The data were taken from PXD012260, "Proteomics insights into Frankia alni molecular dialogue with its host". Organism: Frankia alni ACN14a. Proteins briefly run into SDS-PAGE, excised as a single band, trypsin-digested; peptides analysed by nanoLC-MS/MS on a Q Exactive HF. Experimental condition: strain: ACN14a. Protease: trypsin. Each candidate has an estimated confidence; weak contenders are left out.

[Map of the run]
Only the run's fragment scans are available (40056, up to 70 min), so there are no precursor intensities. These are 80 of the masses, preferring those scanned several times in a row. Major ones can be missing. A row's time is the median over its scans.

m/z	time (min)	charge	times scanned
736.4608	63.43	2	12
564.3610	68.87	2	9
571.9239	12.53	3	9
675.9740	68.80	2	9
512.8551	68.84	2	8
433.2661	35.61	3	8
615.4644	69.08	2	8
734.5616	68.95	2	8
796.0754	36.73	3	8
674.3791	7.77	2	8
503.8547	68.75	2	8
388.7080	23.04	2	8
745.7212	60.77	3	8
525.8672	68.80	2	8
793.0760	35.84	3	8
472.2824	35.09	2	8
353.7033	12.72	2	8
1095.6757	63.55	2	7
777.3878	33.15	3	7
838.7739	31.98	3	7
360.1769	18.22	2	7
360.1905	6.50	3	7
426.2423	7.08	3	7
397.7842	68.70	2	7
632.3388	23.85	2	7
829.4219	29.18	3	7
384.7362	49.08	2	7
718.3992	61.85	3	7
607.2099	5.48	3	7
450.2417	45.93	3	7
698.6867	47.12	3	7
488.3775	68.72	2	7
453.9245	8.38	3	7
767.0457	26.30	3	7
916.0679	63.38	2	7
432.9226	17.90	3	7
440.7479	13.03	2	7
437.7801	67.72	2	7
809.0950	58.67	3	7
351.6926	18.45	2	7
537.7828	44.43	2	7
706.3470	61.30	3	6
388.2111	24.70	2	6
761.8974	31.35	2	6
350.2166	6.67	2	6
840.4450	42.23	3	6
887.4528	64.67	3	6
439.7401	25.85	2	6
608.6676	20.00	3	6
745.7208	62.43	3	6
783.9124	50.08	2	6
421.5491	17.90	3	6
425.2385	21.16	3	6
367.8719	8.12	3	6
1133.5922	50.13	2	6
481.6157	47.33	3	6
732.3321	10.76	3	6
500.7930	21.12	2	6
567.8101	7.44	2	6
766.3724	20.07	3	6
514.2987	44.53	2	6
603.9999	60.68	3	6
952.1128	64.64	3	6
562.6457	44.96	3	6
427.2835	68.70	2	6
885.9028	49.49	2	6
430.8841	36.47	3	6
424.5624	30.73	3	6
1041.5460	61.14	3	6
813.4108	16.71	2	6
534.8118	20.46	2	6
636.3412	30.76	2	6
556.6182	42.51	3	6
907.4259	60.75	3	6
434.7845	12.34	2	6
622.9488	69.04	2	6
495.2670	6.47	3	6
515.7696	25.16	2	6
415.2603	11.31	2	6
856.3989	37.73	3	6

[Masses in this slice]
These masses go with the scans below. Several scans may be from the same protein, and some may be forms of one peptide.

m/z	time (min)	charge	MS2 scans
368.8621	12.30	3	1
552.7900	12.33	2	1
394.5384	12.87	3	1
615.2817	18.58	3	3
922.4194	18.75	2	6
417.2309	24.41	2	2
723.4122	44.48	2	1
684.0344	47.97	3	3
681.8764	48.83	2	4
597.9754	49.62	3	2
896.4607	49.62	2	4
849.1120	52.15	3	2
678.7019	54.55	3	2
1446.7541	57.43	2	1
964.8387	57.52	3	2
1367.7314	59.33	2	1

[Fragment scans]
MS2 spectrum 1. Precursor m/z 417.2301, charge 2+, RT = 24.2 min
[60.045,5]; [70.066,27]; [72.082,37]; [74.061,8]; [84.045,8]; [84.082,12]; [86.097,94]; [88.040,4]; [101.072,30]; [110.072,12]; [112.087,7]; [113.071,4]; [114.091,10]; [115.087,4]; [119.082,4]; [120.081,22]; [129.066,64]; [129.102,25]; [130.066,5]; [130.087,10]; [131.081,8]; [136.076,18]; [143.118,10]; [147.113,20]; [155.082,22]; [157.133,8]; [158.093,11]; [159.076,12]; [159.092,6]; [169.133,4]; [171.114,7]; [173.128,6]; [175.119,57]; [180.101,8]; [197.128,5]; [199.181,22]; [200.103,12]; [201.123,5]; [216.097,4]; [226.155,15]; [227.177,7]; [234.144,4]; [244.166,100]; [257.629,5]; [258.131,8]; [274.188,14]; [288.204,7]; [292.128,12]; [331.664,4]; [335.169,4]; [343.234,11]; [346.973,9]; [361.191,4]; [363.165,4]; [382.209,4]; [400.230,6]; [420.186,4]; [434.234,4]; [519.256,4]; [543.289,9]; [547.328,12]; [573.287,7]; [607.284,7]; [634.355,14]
Assignments: {"244.166": "y2", "129.066": "b2", "72.082": "immonium V", "101.072": "a2", "70.066": "immonium P", "129.102": "y1-H2O", "120.081": "immonium F", "147.113": "y1", "226.155": "y2-H2O", "634.355": "y6", "292.128": "internal SGF", "200.103": "b3", "547.328": "y5", "84.082": "immonium K-NH3", "343.234": "y3", "130.087": "y1-NH3", "60.045": "immonium S", "363.165": "internal ASGF", "216.097": "internal GAS"}
Best hit: AGASGFVPK [confident]
Source protein: Two component response regulator (FRAAL4532, Q0RH59)

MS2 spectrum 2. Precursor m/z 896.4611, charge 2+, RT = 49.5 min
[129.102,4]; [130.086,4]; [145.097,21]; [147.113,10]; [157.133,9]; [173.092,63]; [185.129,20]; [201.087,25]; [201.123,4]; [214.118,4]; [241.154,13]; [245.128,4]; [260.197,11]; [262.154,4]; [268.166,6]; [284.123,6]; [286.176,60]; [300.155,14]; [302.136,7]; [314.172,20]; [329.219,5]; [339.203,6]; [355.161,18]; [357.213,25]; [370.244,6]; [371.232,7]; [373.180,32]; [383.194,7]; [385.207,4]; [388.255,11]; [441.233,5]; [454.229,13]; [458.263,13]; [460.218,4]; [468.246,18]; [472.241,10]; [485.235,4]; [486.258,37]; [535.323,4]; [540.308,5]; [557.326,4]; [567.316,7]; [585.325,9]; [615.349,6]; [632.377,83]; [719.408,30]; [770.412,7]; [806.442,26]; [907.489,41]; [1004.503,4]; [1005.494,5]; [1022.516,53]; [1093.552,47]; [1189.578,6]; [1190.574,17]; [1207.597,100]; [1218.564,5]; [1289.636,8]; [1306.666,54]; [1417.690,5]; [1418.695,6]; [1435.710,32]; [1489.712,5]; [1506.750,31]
Assignments: {"1207.597": "y11", "632.377": "y5", "173.092": "b2", "286.176": "b3", "1306.666": "y12", "1022.516": "y9", "1093.552": "y10", "907.489": "y8", "486.258": "b5", "1435.710": "y13", "1506.750": "y14", "719.408": "y6", "806.442": "y7", "201.087": "internal AE", "357.213": "b4", "145.097": "a2", "185.129": "internal AI", "314.172": "internal IAE", "468.246": "b5-H2O", "1190.574": "y11-NH3", "300.155": "internal AEV", "458.263": "a5", "388.255": "y3", "260.197": "y2", "147.113": "y1", "585.325": "b6", "157.133": "internal AI-CO", "1289.636": "y12-NH3", "567.316": "b6-H2O", "371.232": "y3-NH3", "339.203": "b4-H2O", "268.166": "b3-H2O", "615.349": "y5-NH3", "1418.695": "y13-H2O iso1", "370.244": "y3-H2O", "1189.578": "y11-H2O", "1489.712": "y14-NH3", "1417.690": "y13-H2O", "1005.494": "y9-NH3", "329.219": "a4", "245.128": "internal PF", "214.118": "internal VN", "130.086": "y1-NH3", "385.207": "internal AIAE", "460.218": "internal SPFQ", "557.326": "a6", "535.323": "y4", "129.102": "y1-H2O", "1004.503": "y9-H2O"}
Best hit: TAIAEVNADTSSPFQLK [confident]
Source protein: Branched-chain amino acid ABC transporter (FRAAL0725, Q0RSR2)

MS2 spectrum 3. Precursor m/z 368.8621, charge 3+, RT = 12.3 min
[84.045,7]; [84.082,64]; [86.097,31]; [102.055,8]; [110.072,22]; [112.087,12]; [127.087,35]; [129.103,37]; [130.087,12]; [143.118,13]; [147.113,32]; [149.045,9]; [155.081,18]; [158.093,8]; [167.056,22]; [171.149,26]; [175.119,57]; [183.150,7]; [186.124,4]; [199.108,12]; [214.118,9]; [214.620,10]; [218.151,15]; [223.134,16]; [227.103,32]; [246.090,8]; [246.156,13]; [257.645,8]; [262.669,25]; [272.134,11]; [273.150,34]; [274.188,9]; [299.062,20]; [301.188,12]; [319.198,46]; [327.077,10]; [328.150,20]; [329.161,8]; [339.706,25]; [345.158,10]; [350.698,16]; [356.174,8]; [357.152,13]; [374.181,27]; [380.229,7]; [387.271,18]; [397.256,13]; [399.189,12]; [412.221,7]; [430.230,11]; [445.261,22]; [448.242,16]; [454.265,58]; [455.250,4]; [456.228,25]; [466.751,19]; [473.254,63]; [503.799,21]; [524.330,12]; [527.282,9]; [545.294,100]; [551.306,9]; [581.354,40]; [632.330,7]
Assignments: {"545.294": "y5", "84.082": "immonium K-NH3", "473.254": "b4", "319.198": "y3", "129.103": "y1-H2O", "273.150": "y5²⁺", "147.113": "y1", "374.181": "b3", "456.228": "b4-NH3", "445.261": "a4", "328.150": "internal PET", "448.242": "y4", "218.151": "y2", "399.189": "internal PETA", "130.087": "y1-NH3", "301.188": "y3-H2O", "430.230": "y4-H2O", "272.134": "b5-NH3²⁺", "345.158": "internal MNV", "527.282": "y5-H2O", "102.055": "immonium E", "356.174": "b3-H2O", "632.330": "y6", "84.045": "immonium E-H2O", "455.250": "b4-H2O"}
Best hit: KMNVSPETAK [confident]
Source protein: Two component response regulator (FRAAL4532, Q0RH59)

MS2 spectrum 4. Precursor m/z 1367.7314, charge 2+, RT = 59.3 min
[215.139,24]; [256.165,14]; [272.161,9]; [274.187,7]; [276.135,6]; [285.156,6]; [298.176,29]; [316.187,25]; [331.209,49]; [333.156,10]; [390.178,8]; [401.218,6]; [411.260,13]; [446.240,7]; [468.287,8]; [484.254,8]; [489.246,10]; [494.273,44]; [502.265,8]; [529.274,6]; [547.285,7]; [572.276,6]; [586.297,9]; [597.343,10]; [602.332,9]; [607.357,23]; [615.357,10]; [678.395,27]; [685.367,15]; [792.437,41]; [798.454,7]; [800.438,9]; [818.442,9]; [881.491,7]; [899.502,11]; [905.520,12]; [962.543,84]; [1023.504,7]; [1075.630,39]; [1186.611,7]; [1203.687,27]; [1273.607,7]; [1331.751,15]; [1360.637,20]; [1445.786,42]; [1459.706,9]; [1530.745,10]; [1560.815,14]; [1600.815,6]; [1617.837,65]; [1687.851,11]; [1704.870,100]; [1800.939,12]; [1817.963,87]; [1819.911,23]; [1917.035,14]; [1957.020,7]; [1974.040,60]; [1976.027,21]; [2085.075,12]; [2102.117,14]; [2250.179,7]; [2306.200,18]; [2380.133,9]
Assignments: {"1704.870": "y16", "1817.963": "y17", "962.543": "y9", "1617.837": "y15", "1974.040": "y19", "331.209": "y3", "494.273": "y4", "1445.786": "y13", "792.437": "y7", "1075.630": "y10", "298.176": "b3-H2O", "1203.687": "y11", "678.395": "y6", "316.187": "b3", "215.139": "b2", "607.357": "y5", "2306.200": "y22", "1331.751": "y12", "1560.815": "y14", "1917.035": "y18", "2102.117": "y20", "411.260": "b4-H2O", "2085.075": "y20-NH3", "1800.939": "y17-NH3", "905.520": "y8", "899.502": "b9-H2O", "1687.851": "y16-NH3", "333.156": "internal GFQ", "800.438": "b8-H2O", "272.161": "internal TIG", "818.442": "b8", "484.254": "internal NQQL", "468.287": "b5-H2O", "390.178": "internal GFQG", "446.240": "internal IGFQ", "274.187": "y2", "1957.020": "y19-NH3", "1600.815": "y15-NH3", "285.156": "internal QGV", "276.135": "internal FQ"}
Best hit: TITIGFQGVLSGDNQQLGLNALYGVR [confident]
Source protein: Branched-chain amino acid ABC transporter (FRAAL0725, Q0RSR2)

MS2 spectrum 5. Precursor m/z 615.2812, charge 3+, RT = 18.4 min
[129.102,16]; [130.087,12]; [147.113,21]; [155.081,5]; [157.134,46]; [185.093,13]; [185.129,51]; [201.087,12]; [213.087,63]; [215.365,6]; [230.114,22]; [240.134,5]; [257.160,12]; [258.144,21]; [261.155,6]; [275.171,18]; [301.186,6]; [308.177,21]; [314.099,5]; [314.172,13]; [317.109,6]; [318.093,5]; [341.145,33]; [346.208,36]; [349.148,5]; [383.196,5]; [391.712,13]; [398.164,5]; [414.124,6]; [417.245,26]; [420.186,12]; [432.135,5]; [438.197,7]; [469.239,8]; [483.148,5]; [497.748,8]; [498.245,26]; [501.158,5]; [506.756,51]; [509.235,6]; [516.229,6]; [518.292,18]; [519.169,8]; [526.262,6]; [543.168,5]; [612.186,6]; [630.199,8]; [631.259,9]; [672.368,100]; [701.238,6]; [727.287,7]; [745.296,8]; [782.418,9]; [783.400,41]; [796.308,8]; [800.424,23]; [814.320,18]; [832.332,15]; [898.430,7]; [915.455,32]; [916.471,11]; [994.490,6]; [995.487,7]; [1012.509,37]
Assignments: {"672.368": "y7", "213.087": "internal PD", "185.129": "b2", "506.756": "y10²⁺", "157.134": "a2", "783.400": "y8-NH3", "1012.509": "y10", "346.208": "y3", "341.145": "internal PDQ", "915.455": "y9", "498.245": "y10-NH3²⁺", "417.245": "y4", "800.424": "y8", "147.113": "y1", "308.177": "y6²⁺", "258.144": "y2-NH3", "275.171": "y2", "814.320": "b9-H2O", "518.292": "y5", "129.102": "y1-H2O", "832.332": "b9", "391.712": "y8-H2O²⁺", "185.093": "internal SP", "314.172": "b3", "201.087": "internal AE", "257.160": "y2-H2O", "130.087": "y1-NH3", "631.259": "b6", "782.418": "y8-H2O", "745.296": "b8", "497.748": "y10-H2O²⁺", "469.239": "internal PTAAQ", "995.487": "y10-NH3", "727.287": "b8-H2O", "898.430": "y9-NH3", "516.229": "b5", "994.490": "y10-H2O", "317.109": "internal DGGS", "155.081": "internal GP", "398.164": "internal PDQG", "318.093": "internal SDD", "383.196": "b4-H2O"}
Best hit: LAESDDGGSPDQGPTAAQK [confident]
Source protein: Branched-chain amino acid ABC transporter (FRAAL0725, Q0RSR2)

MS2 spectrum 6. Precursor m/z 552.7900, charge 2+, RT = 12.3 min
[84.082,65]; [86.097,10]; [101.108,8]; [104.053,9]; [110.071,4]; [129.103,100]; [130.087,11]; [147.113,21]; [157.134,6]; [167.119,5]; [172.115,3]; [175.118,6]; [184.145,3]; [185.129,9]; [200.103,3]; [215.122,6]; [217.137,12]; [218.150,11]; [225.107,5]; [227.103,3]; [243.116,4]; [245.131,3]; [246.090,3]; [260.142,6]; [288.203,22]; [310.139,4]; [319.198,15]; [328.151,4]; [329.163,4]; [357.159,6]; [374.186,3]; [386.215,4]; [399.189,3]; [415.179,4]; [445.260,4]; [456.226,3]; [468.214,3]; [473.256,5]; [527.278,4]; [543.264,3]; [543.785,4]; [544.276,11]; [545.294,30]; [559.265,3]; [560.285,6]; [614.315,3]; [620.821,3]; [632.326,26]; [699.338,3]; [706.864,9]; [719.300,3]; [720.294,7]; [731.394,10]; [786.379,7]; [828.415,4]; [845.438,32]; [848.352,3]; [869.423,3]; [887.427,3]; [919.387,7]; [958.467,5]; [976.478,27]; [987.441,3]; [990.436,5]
The same neutral mass as scan 3, at another charge and at about the same time. Shared peaks include scan 3's b3, b4, y1, y2, y3, y5 and y6.
Assignments: {"129.103": "y1-H2O", "84.082": "immonium K-NH3", "845.438": "y8", "545.294": "y5", "976.478": "y9", "632.326": "y6", "147.113": "y1", "319.198": "y3", "218.150": "y2", "544.276": "p-NH3²⁺", "130.087": "y1-NH3", "731.394": "y7", "104.053": "immonium M", "101.108": "a1", "786.379": "b7", "357.159": "b3-NH3", "560.285": "b5", "260.142": "b2", "958.467": "b9", "473.256": "b4", "527.278": "y5-H2O", "328.151": "internal PET", "310.139": "internal PET-H2O", "243.116": "b2-NH3", "543.785": "p-H2O²⁺", "445.260": "a4", "828.415": "y8-NH3", "227.103": "internal PE", "246.090": "internal MN", "399.189": "internal PETA", "456.226": "b4-NH3", "869.423": "b8-H2O", "543.264": "b5-NH3", "887.427": "b8", "614.315": "y6-H2O", "374.186": "b3"}
Best hit: KMNVSPETAK [confident]
Source protein: Two component response regulator (FRAAL4532, Q0RH59)

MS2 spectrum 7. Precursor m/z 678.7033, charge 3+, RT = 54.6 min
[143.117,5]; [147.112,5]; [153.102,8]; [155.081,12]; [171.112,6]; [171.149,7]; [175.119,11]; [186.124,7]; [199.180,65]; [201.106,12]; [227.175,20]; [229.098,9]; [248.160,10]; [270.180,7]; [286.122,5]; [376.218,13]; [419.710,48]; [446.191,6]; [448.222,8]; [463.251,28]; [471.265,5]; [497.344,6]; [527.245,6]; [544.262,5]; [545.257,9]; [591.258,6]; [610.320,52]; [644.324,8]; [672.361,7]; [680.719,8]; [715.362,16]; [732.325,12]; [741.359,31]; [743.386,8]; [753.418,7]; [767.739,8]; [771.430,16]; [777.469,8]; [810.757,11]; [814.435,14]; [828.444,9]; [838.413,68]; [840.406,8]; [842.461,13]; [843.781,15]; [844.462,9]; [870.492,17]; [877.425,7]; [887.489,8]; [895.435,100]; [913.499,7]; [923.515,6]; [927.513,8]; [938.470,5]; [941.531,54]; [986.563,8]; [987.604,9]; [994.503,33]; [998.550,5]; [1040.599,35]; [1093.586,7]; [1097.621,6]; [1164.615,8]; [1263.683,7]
Assignments: {"895.435": "y9", "838.413": "y8", "199.180": "a2", "941.531": "b9", "610.320": "y6", "419.710": "y8²⁺", "1040.599": "b10", "994.503": "y10", "741.359": "y7", "463.251": "y5", "227.175": "b2", "870.492": "b8", "771.430": "b7", "376.218": "y4", "155.081": "internal GP", "248.160": "y2", "448.222": "y9²⁺", "1164.615": "y12", "1263.683": "y13", "672.361": "b6", "877.425": "y9-H2O", "753.418": "b7-H2O", "270.180": "internal VVA", "171.112": "internal VA", "446.191": "internal DDSK", "591.258": "internal PMFSGA", "923.515": "b9-H2O", "147.112": "y1", "471.265": "b9²⁺", "143.117": "internal VA-CO", "286.122": "internal GPM", "544.262": "b5"}
Best hit: LIDDSKVVAVVGPMFSGATK [confident]
Source protein: Branched-chain amino acid ABC transporter (FRAAL0725, Q0RSR2)

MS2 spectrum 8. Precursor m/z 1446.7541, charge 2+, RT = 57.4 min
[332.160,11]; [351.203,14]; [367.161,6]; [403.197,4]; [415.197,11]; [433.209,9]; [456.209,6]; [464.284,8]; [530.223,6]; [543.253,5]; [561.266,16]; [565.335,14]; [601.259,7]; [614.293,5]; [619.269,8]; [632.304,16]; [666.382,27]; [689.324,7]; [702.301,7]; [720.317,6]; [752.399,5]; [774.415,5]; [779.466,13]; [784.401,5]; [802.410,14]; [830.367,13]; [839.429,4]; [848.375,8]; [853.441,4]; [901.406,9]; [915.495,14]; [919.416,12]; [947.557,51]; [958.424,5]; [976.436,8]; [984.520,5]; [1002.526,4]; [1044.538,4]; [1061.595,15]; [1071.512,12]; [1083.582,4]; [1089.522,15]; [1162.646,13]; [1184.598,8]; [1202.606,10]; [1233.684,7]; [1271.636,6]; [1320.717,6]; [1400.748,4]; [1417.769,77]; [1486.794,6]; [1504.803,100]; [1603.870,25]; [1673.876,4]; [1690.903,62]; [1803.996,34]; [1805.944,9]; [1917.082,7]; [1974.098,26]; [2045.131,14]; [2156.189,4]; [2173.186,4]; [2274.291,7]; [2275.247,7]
Assignments: {"1504.803": "y15", "1417.769": "y14", "1690.903": "y17", "947.557": "y9", "1803.996": "y18", "666.382": "y6", "1974.098": "y20", "1603.870": "y16", "632.304": "internal PAYTQA", "561.266": "internal PAYTQ", "1061.595": "y10", "1089.522": "b11", "565.335": "y5", "2045.131": "y21", "351.203": "y3", "779.466": "y7", "830.367": "b8-H2O", "1162.646": "y11", "919.416": "b9", "1071.512": "b11-H2O", "332.160": "internal PAY", "1202.606": "b12", "901.406": "b9-H2O", "433.209": "internal PAYT", "1184.598": "b12-H2O", "976.436": "b10", "464.284": "y4", "848.375": "b8", "619.269": "b6", "601.259": "b6-H2O", "1233.684": "y12", "1917.082": "y19", "367.161": "b4-H2O", "1271.636": "b13-H2O", "1486.794": "y15-H2O", "720.317": "b7", "456.209": "b5", "1320.717": "y13", "958.424": "b10-H2O", "1673.876": "y17-NH3", "2173.186": "y22", "1400.748": "y14-NH3"}
Best hit: ASEPAYTQAGLLSVSPSATNPALTTLGFK [confident]
Source protein: Branched-chain amino acid ABC transporter (FRAAL0725, Q0RSR2)

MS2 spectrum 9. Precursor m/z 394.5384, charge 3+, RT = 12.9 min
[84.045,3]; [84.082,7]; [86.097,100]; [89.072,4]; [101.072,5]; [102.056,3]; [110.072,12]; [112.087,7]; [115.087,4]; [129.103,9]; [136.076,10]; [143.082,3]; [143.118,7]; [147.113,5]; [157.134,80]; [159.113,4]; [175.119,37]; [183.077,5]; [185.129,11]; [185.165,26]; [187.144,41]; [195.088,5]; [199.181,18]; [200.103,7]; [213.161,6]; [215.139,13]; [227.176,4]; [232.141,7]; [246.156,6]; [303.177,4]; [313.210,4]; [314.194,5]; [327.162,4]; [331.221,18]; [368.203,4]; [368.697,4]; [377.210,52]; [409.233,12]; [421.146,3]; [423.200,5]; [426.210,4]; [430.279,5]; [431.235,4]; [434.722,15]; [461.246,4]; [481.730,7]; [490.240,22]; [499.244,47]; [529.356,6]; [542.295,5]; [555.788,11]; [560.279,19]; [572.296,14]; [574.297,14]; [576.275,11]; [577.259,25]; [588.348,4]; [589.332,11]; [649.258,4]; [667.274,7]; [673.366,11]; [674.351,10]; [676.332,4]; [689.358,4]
Assignments: {"86.097": "immonium L/I", "157.134": "a2", "377.210": "y6²⁺", "499.244": "y8²⁺", "175.119": "y1", "490.240": "y8-H2O²⁺", "331.221": "y2", "434.722": "y7²⁺", "110.072": "immonium H", "185.129": "b2", "555.788": "y9²⁺", "112.087": "immonium R-NH3", "314.194": "y2-NH3", "423.200": "internal DGHL", "195.088": "internal GH", "368.203": "y6-H2O²⁺", "368.697": "y6-NH3²⁺", "426.210": "y7-NH3²⁺", "313.210": "y2-H2O", "84.045": "immonium E-H2O", "102.056": "immonium E"}
Best hit: AIEDGHLDRR [confident]
Source protein: Two component response regulator (FRAAL4532, Q0RH59)

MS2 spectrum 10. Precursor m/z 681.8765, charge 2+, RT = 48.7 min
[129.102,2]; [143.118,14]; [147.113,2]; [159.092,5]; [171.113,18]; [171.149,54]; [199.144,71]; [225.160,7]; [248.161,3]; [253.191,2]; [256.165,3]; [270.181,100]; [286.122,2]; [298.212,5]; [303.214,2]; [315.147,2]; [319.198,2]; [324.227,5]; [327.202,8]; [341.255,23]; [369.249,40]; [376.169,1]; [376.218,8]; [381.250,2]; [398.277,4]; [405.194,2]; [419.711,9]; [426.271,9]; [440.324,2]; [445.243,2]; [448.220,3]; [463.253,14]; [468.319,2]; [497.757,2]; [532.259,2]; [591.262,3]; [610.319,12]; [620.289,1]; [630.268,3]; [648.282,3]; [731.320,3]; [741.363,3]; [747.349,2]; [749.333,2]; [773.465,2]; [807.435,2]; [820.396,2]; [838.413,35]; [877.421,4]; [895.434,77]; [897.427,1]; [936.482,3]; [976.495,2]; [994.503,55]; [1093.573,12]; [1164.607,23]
Relative to scan 7, the neutral mass is about 671.35 Da lighter. Shared peaks include that scan's y6, y7, y8, y8²⁺, y9, y9²⁺, y10 and y12. Shifted by that mass: scan 7's b8 to 199.144 (b2 here), b9 to 270.181 (b3 here), b10 to 369.249 (b4 here).
Assignments: {"270.181": "b3", "895.434": "y9", "199.144": "b2", "994.503": "y10", "171.149": "a2", "369.249": "b4", "838.413": "y8", "1164.607": "y12", "341.255": "a4", "171.113": "internal VA", "143.118": "internal VA-CO", "463.253": "y5", "610.319": "y6", "1093.573": "y11", "419.711": "y8²⁺", "327.202": "internal AVVG", "376.218": "y4", "877.421": "y9-H2O", "448.220": "y9²⁺", "248.161": "y2", "741.363": "y7", "591.262": "internal PMFSGA", "256.165": "internal VVG", "820.396": "y8-H2O", "976.495": "y10-H2O", "468.319": "b5", "319.198": "y3", "147.113": "y1", "129.102": "y1-H2O", "286.122": "internal GPM", "445.243": "y5-H2O", "497.757": "y10²⁺", "440.324": "a5", "376.169": "internal PMF"}
Best hit: VVAVVGPMFSGATK [confident]
Source protein: Branched-chain amino acid ABC transporter (FRAAL0725, Q0RSR2)

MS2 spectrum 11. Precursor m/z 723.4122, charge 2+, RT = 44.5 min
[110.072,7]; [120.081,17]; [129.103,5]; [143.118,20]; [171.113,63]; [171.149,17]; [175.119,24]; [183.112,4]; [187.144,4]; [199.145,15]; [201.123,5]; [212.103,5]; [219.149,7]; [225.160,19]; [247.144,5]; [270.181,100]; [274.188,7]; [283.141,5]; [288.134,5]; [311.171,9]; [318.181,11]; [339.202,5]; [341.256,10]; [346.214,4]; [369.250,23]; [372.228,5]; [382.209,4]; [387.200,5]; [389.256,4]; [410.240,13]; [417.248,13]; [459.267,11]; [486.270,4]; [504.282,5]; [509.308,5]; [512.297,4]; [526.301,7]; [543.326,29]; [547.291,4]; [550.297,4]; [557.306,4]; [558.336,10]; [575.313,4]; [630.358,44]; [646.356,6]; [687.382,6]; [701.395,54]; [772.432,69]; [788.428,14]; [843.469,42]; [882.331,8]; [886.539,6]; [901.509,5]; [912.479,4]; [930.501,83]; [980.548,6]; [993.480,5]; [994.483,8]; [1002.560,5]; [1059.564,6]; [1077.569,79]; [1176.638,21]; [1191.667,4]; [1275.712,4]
Assignments: {"270.181": "b3", "930.501": "y10", "1077.569": "y11", "772.432": "y8", "171.113": "b2", "701.395": "y7", "630.358": "y6", "843.469": "y9", "543.326": "y5", "175.119": "y1", "369.250": "b4", "1176.638": "y12", "143.118": "a2", "171.149": "internal VV-CO", "120.081": "immonium F", "199.145": "internal VV", "341.256": "a4", "219.149": "internal VF-CO", "526.301": "y5-NH3", "274.188": "y2", "1059.564": "y11-H2O", "247.144": "internal VF", "201.123": "internal TV", "1275.712": "y13", "346.214": "internal VVF", "183.112": "internal TV-H2O"}
Best hit: AVVVFSAAASPATVR [confident]
Source protein: Two component response regulator (FRAAL4532, Q0RH59)

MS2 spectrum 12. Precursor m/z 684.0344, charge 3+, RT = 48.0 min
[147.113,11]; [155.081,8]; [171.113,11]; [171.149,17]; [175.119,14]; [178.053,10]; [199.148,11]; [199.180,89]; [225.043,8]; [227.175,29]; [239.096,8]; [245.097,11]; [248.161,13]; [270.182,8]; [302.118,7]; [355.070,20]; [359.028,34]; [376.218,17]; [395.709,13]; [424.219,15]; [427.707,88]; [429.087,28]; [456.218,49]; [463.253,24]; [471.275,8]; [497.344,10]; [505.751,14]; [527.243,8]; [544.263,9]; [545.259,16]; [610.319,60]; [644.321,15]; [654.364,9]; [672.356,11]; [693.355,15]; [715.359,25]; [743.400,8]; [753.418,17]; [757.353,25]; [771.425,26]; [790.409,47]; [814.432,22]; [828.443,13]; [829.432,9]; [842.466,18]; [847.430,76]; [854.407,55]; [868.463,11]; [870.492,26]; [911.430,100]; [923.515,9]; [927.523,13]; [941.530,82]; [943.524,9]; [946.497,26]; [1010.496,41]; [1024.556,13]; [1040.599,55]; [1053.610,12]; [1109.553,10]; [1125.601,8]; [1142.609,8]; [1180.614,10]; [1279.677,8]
Compared with scan 7, this peptide measures about 15.99 Da heavier. Shared peaks include that scan's b8, b9, b10, y1, y2, y4, y5 and y6. Moved by the same mass, divided by the ion's charge: that scan's y7 to 757.353, y8 to 854.407, y8²⁺ to 427.707, y9 to 911.430, y9²⁺ to 456.218.
Assignments: {"911.430": "y9", "199.180": "a2", "427.707": "y8²⁺", "941.530": "b9", "847.430": "y9-CH4SO", "610.319": "y6", "854.407": "y8", "1040.599": "b10", "456.218": "y9²⁺", "790.409": "y8-CH4SO", "1010.496": "y10", "227.175": "b2", "946.497": "y10-CH4SO", "771.425": "b7", "870.492": "b8", "757.353": "y7", "463.253": "y5", "376.218": "y4", "753.418": "b7-H2O", "424.219": "y9-CH4SO²⁺", "693.355": "y7-CH4SO", "505.751": "y10²⁺", "395.709": "y8-CH4SO²⁺", "248.161": "y2", "245.097": "internal PM(ox)", "147.113": "y1", "672.356": "b6", "171.113": "internal VA", "1180.614": "y12", "544.263": "b5", "923.515": "b9-H2O", "829.432": "b16-NH3²⁺", "1279.677": "y13", "155.081": "internal GP", "270.182": "internal VVA", "302.118": "internal GPM(ox)"}
Best hit: LIDDSKVVAVVGPM(ox)FSGATK [confident]
Source protein: Branched-chain amino acid ABC transporter (FRAAL0725, Q0RSR2)

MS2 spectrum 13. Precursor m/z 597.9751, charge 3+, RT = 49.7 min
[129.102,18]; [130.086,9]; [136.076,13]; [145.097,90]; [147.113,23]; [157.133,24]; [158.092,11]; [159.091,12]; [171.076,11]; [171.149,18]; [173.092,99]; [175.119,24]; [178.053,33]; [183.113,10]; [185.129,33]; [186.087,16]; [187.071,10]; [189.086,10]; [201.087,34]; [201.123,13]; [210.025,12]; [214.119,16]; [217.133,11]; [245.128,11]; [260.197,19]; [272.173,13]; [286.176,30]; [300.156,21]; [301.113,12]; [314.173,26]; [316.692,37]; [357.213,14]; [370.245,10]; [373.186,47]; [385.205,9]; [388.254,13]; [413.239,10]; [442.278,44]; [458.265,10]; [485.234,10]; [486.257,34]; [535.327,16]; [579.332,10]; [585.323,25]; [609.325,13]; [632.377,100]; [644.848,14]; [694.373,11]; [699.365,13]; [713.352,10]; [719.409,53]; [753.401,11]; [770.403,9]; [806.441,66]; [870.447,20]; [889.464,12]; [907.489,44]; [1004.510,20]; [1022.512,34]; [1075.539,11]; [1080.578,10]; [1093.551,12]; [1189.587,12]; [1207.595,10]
Same neutral mass as scan 2, at another charge and at about the same time. Recurring here: that scan's y4, y5, y6, y7, y8, y9, y10 and y11.
Assignments: {"632.377": "y5", "173.092": "b2", "145.097": "a2", "806.441": "y7", "719.409": "y6", "373.186": "internal PFQ", "907.489": "y8", "316.692": "y5²⁺", "201.087": "internal AE", "486.257": "b5", "1022.512": "y9", "185.129": "internal AI", "286.176": "b3", "314.173": "internal IAE", "585.323": "b6", "157.133": "internal AI-CO", "147.113": "y1", "300.156": "internal AEV", "1004.510": "y9-H2O", "260.197": "y2", "129.102": "y1-H2O", "535.327": "y4", "214.119": "internal VN", "186.087": "internal NA", "357.213": "b4", "388.254": "y3", "699.365": "b7", "1093.551": "y10", "1189.587": "y11-H2O", "301.113": "internal NAD", "217.133": "internal PF-CO", "245.128": "internal PF", "1075.539": "y10-H2O", "158.092": "internal NA-CO", "171.076": "internal TS-H2O", "370.245": "y3-H2O", "187.071": "internal AD", "189.086": "internal TS", "1207.595": "y11", "413.239": "internal IAEV", "770.403": "b8", "385.205": "internal AIAE", "130.086": "y1-NH3"}
Best hit: TAIAEVNADTSSPFQLK [confident]
Source protein: Branched-chain amino acid ABC transporter (FRAAL0725, Q0RSR2)

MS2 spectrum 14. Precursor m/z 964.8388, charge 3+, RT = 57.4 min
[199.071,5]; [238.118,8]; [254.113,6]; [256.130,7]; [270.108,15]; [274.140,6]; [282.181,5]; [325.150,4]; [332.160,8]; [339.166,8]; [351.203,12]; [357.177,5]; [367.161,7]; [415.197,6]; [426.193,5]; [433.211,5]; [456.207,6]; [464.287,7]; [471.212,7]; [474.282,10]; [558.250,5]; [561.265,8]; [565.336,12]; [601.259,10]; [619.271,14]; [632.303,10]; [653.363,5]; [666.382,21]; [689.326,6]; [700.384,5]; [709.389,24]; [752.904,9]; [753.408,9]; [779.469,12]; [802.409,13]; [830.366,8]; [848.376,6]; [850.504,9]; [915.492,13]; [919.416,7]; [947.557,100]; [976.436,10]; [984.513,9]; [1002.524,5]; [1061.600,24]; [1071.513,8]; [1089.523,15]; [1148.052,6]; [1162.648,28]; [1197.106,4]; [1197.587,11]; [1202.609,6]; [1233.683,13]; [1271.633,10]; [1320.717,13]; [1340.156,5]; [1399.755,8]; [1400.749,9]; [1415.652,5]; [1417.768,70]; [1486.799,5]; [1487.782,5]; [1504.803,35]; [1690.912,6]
Same neutral mass as scan 8, at another charge and at about the same time. The peaks in common include that scan's y9, y10, y11, y12, y13, y14, y15 and y17.
Assignments: {"947.557": "y9", "1417.768": "y14", "1504.803": "y15", "1162.648": "y11", "1061.600": "y10", "709.389": "y14²⁺", "666.382": "y6", "270.108": "b3-H2O", "1089.523": "b11", "619.271": "b6", "1233.683": "y12", "1320.717": "y13", "779.469": "y7", "351.203": "y3", "565.336": "y5", "1271.633": "b13-H2O", "976.436": "b10", "601.259": "b6-H2O", "632.303": "internal PAYTQA", "474.282": "y9²⁺", "753.408": "y15²⁺ iso1", "752.904": "y15²⁺", "1400.749": "y14-NH3", "850.504": "y8", "561.265": "internal PAYTQ", "332.160": "internal PAY", "238.118": "internal PSA-H2O", "1071.513": "b11-H2O", "1399.755": "y14-H2O", "830.366": "b8-H2O", "256.130": "internal PSA", "464.287": "y4", "919.416": "b9", "367.161": "b4-H2O", "456.207": "b5", "1202.609": "b12", "848.376": "b8", "274.140": "internal SVS", "1690.912": "y17", "700.384": "y14-H2O²⁺", "1486.799": "y15-H2O", "1487.782": "y15-NH3", "357.177": "internal PSAT", "433.211": "internal PAYT", "282.181": "internal PAL"}
Best hit: ASEPAYTQAGLLSVSPSATNPALTTLGFK [confident]
Source protein: Branched-chain amino acid ABC transporter (FRAAL0725, Q0RSR2)

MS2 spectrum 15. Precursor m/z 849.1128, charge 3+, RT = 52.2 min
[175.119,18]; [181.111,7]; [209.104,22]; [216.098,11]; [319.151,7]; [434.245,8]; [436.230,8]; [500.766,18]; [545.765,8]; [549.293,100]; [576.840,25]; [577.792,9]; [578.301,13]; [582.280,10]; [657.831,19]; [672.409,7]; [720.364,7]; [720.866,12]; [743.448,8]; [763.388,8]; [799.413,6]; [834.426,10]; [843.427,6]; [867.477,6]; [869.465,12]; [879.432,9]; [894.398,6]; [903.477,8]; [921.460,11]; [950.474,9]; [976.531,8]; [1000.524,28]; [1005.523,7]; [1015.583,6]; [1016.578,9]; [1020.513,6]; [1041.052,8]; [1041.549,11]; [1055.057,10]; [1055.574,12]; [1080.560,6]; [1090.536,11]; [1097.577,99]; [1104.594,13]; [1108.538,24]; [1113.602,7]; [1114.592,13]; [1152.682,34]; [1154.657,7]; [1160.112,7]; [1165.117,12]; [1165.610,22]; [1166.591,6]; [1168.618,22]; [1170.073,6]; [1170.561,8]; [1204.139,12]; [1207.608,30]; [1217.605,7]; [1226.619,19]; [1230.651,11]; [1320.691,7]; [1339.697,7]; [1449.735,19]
Assignments: {"549.293": "y9²⁺", "1097.577": "y9", "209.104": "b2", "175.119": "y1", "1104.594": "b10", "720.866": "y13²⁺ iso1", "834.426": "y15²⁺", "577.792": "y10²⁺", "434.245": "y7²⁺", "743.448": "b7-H2O", "436.230": "b4", "720.364": "y13²⁺", "319.151": "b3-H2O", "181.111": "a2", "1080.560": "y9-NH3", "867.477": "y7"}
Best hit: HAQVVLLDLDLGDGTEPPDNLRR at M+2 [fairly confident]
Source protein: Two component response regulator (FRAAL4532, Q0RH59)

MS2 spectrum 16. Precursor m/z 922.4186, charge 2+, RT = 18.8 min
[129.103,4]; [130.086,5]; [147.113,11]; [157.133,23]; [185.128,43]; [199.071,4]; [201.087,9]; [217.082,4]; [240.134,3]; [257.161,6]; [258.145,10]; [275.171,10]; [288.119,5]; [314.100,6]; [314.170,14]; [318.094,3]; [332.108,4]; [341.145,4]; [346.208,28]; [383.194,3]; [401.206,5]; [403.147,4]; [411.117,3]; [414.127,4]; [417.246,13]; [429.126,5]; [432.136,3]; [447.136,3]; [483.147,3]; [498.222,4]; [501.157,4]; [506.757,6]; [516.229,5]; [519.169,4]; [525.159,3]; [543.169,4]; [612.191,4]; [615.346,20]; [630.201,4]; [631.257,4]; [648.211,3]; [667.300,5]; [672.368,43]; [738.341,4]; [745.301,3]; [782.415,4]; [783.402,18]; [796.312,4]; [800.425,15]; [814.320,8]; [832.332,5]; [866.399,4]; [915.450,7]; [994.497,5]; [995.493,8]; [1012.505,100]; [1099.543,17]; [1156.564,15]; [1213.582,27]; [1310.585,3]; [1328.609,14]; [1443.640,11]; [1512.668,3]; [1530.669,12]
The same neutral mass as scan 5, at another charge and at about the same time. The peaks in common include that scan's y2, y3, y4, y7, y8, y9, y10 and y10²⁺.
Assignments: {"1012.505": "y10", "672.368": "y7", "185.128": "b2", "346.208": "y3", "1213.582": "y13", "157.133": "a2", "615.346": "y6", "783.402": "y8-NH3", "1099.543": "y11", "800.425": "y8", "1156.564": "y12", "314.170": "b3", "1328.609": "y14", "417.246": "y4", "1530.669": "y16", "1443.640": "y15", "147.113": "y1", "258.145": "y2-NH3", "275.171": "y2", "201.087": "internal AE", "814.320": "b9-H2O", "915.450": "y9", "257.161": "y2-H2O", "314.100": "internal ESD-H2O", "506.757": "y10²⁺", "130.086": "y1-NH3", "516.229": "b5", "401.206": "b4", "832.332": "b9", "994.497": "y10-H2O", "288.119": "internal AES", "498.222": "b5-H2O", "217.082": "internal ES", "782.415": "y8-H2O", "631.257": "b6", "129.103": "y1-H2O", "403.147": "internal AESD", "199.071": "internal ES-H2O", "341.145": "internal PDQ", "332.108": "internal ESD", "383.194": "b4-H2O", "745.301": "b8", "447.136": "internal ESDD", "318.094": "internal SDD", "1512.668": "y16-H2O"}
Best hit: LAESDDGGSPDQGPTAAQK [confident]
Source protein: Branched-chain amino acid ABC transporter (FRAAL0725, Q0RSR2)

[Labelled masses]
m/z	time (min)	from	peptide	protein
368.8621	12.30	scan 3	KMNVSPETAK	Two component response regulator (Q0RH59)
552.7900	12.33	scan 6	KMNVSPETAK	Two component response regulator (Q0RH59)
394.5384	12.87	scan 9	AIEDGHLDRR	Two component response regulator (Q0RH59)
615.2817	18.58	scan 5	LAESDDGGSPDQGPTAAQK	Branched-chain amino acid ABC transporter (Q0RSR2)
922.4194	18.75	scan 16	LAESDDGGSPDQGPTAAQK	Branched-chain amino acid ABC transporter (Q0RSR2)
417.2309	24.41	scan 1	AGASGFVPK	Two component response regulator (Q0RH59)
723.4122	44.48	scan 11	AVVVFSAAASPATVR	Two component response regulator (Q0RH59)
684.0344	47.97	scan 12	LIDDSKVVAVVGPM(ox)FSGATK	Branched-chain amino acid ABC transporter (Q0RSR2)
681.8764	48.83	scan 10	VVAVVGPMFSGATK	Branched-chain amino acid ABC transporter (Q0RSR2)
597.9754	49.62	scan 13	TAIAEVNADTSSPFQLK	Branched-chain amino acid ABC transporter (Q0RSR2)
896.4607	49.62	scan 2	TAIAEVNADTSSPFQLK	Branched-chain amino acid ABC transporter (Q0RSR2)
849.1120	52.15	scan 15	HAQVVLLDLDLGDGTEPPDNLRR at M+2	Two component response regulator (Q0RH59)
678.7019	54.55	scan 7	LIDDSKVVAVVGPMFSGATK	Branched-chain amino acid ABC transporter (Q0RSR2)
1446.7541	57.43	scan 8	ASEPAYTQAGLLSVSPSATNPALTTLGFK	Branched-chain amino acid ABC transporter (Q0RSR2)
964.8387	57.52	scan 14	ASEPAYTQAGLLSVSPSATNPALTTLGFK	Branched-chain amino acid ABC transporter (Q0RSR2)
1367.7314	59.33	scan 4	TITIGFQGVLSGDNQQLGLNALYGVR	Branched-chain amino acid ABC transporter (Q0RSR2)

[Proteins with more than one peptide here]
- Scans 1, 3, 6, 9, 11 and 15: 5 peptides of Two component response regulator (FRAAL4532, Q0RH59). These scans cover residues 57-79, 86-100, 105-113, 176-185 and 212-221 of its 226 residues.
- Scans 2, 4, 5, 7, 8, 10, 12, 13, 14 and 16: 6 peptides of Branched-chain amino acid ABC transporter (FRAAL0725, Q0RSR2). These scans cover residues 21-131 of its 374 residues.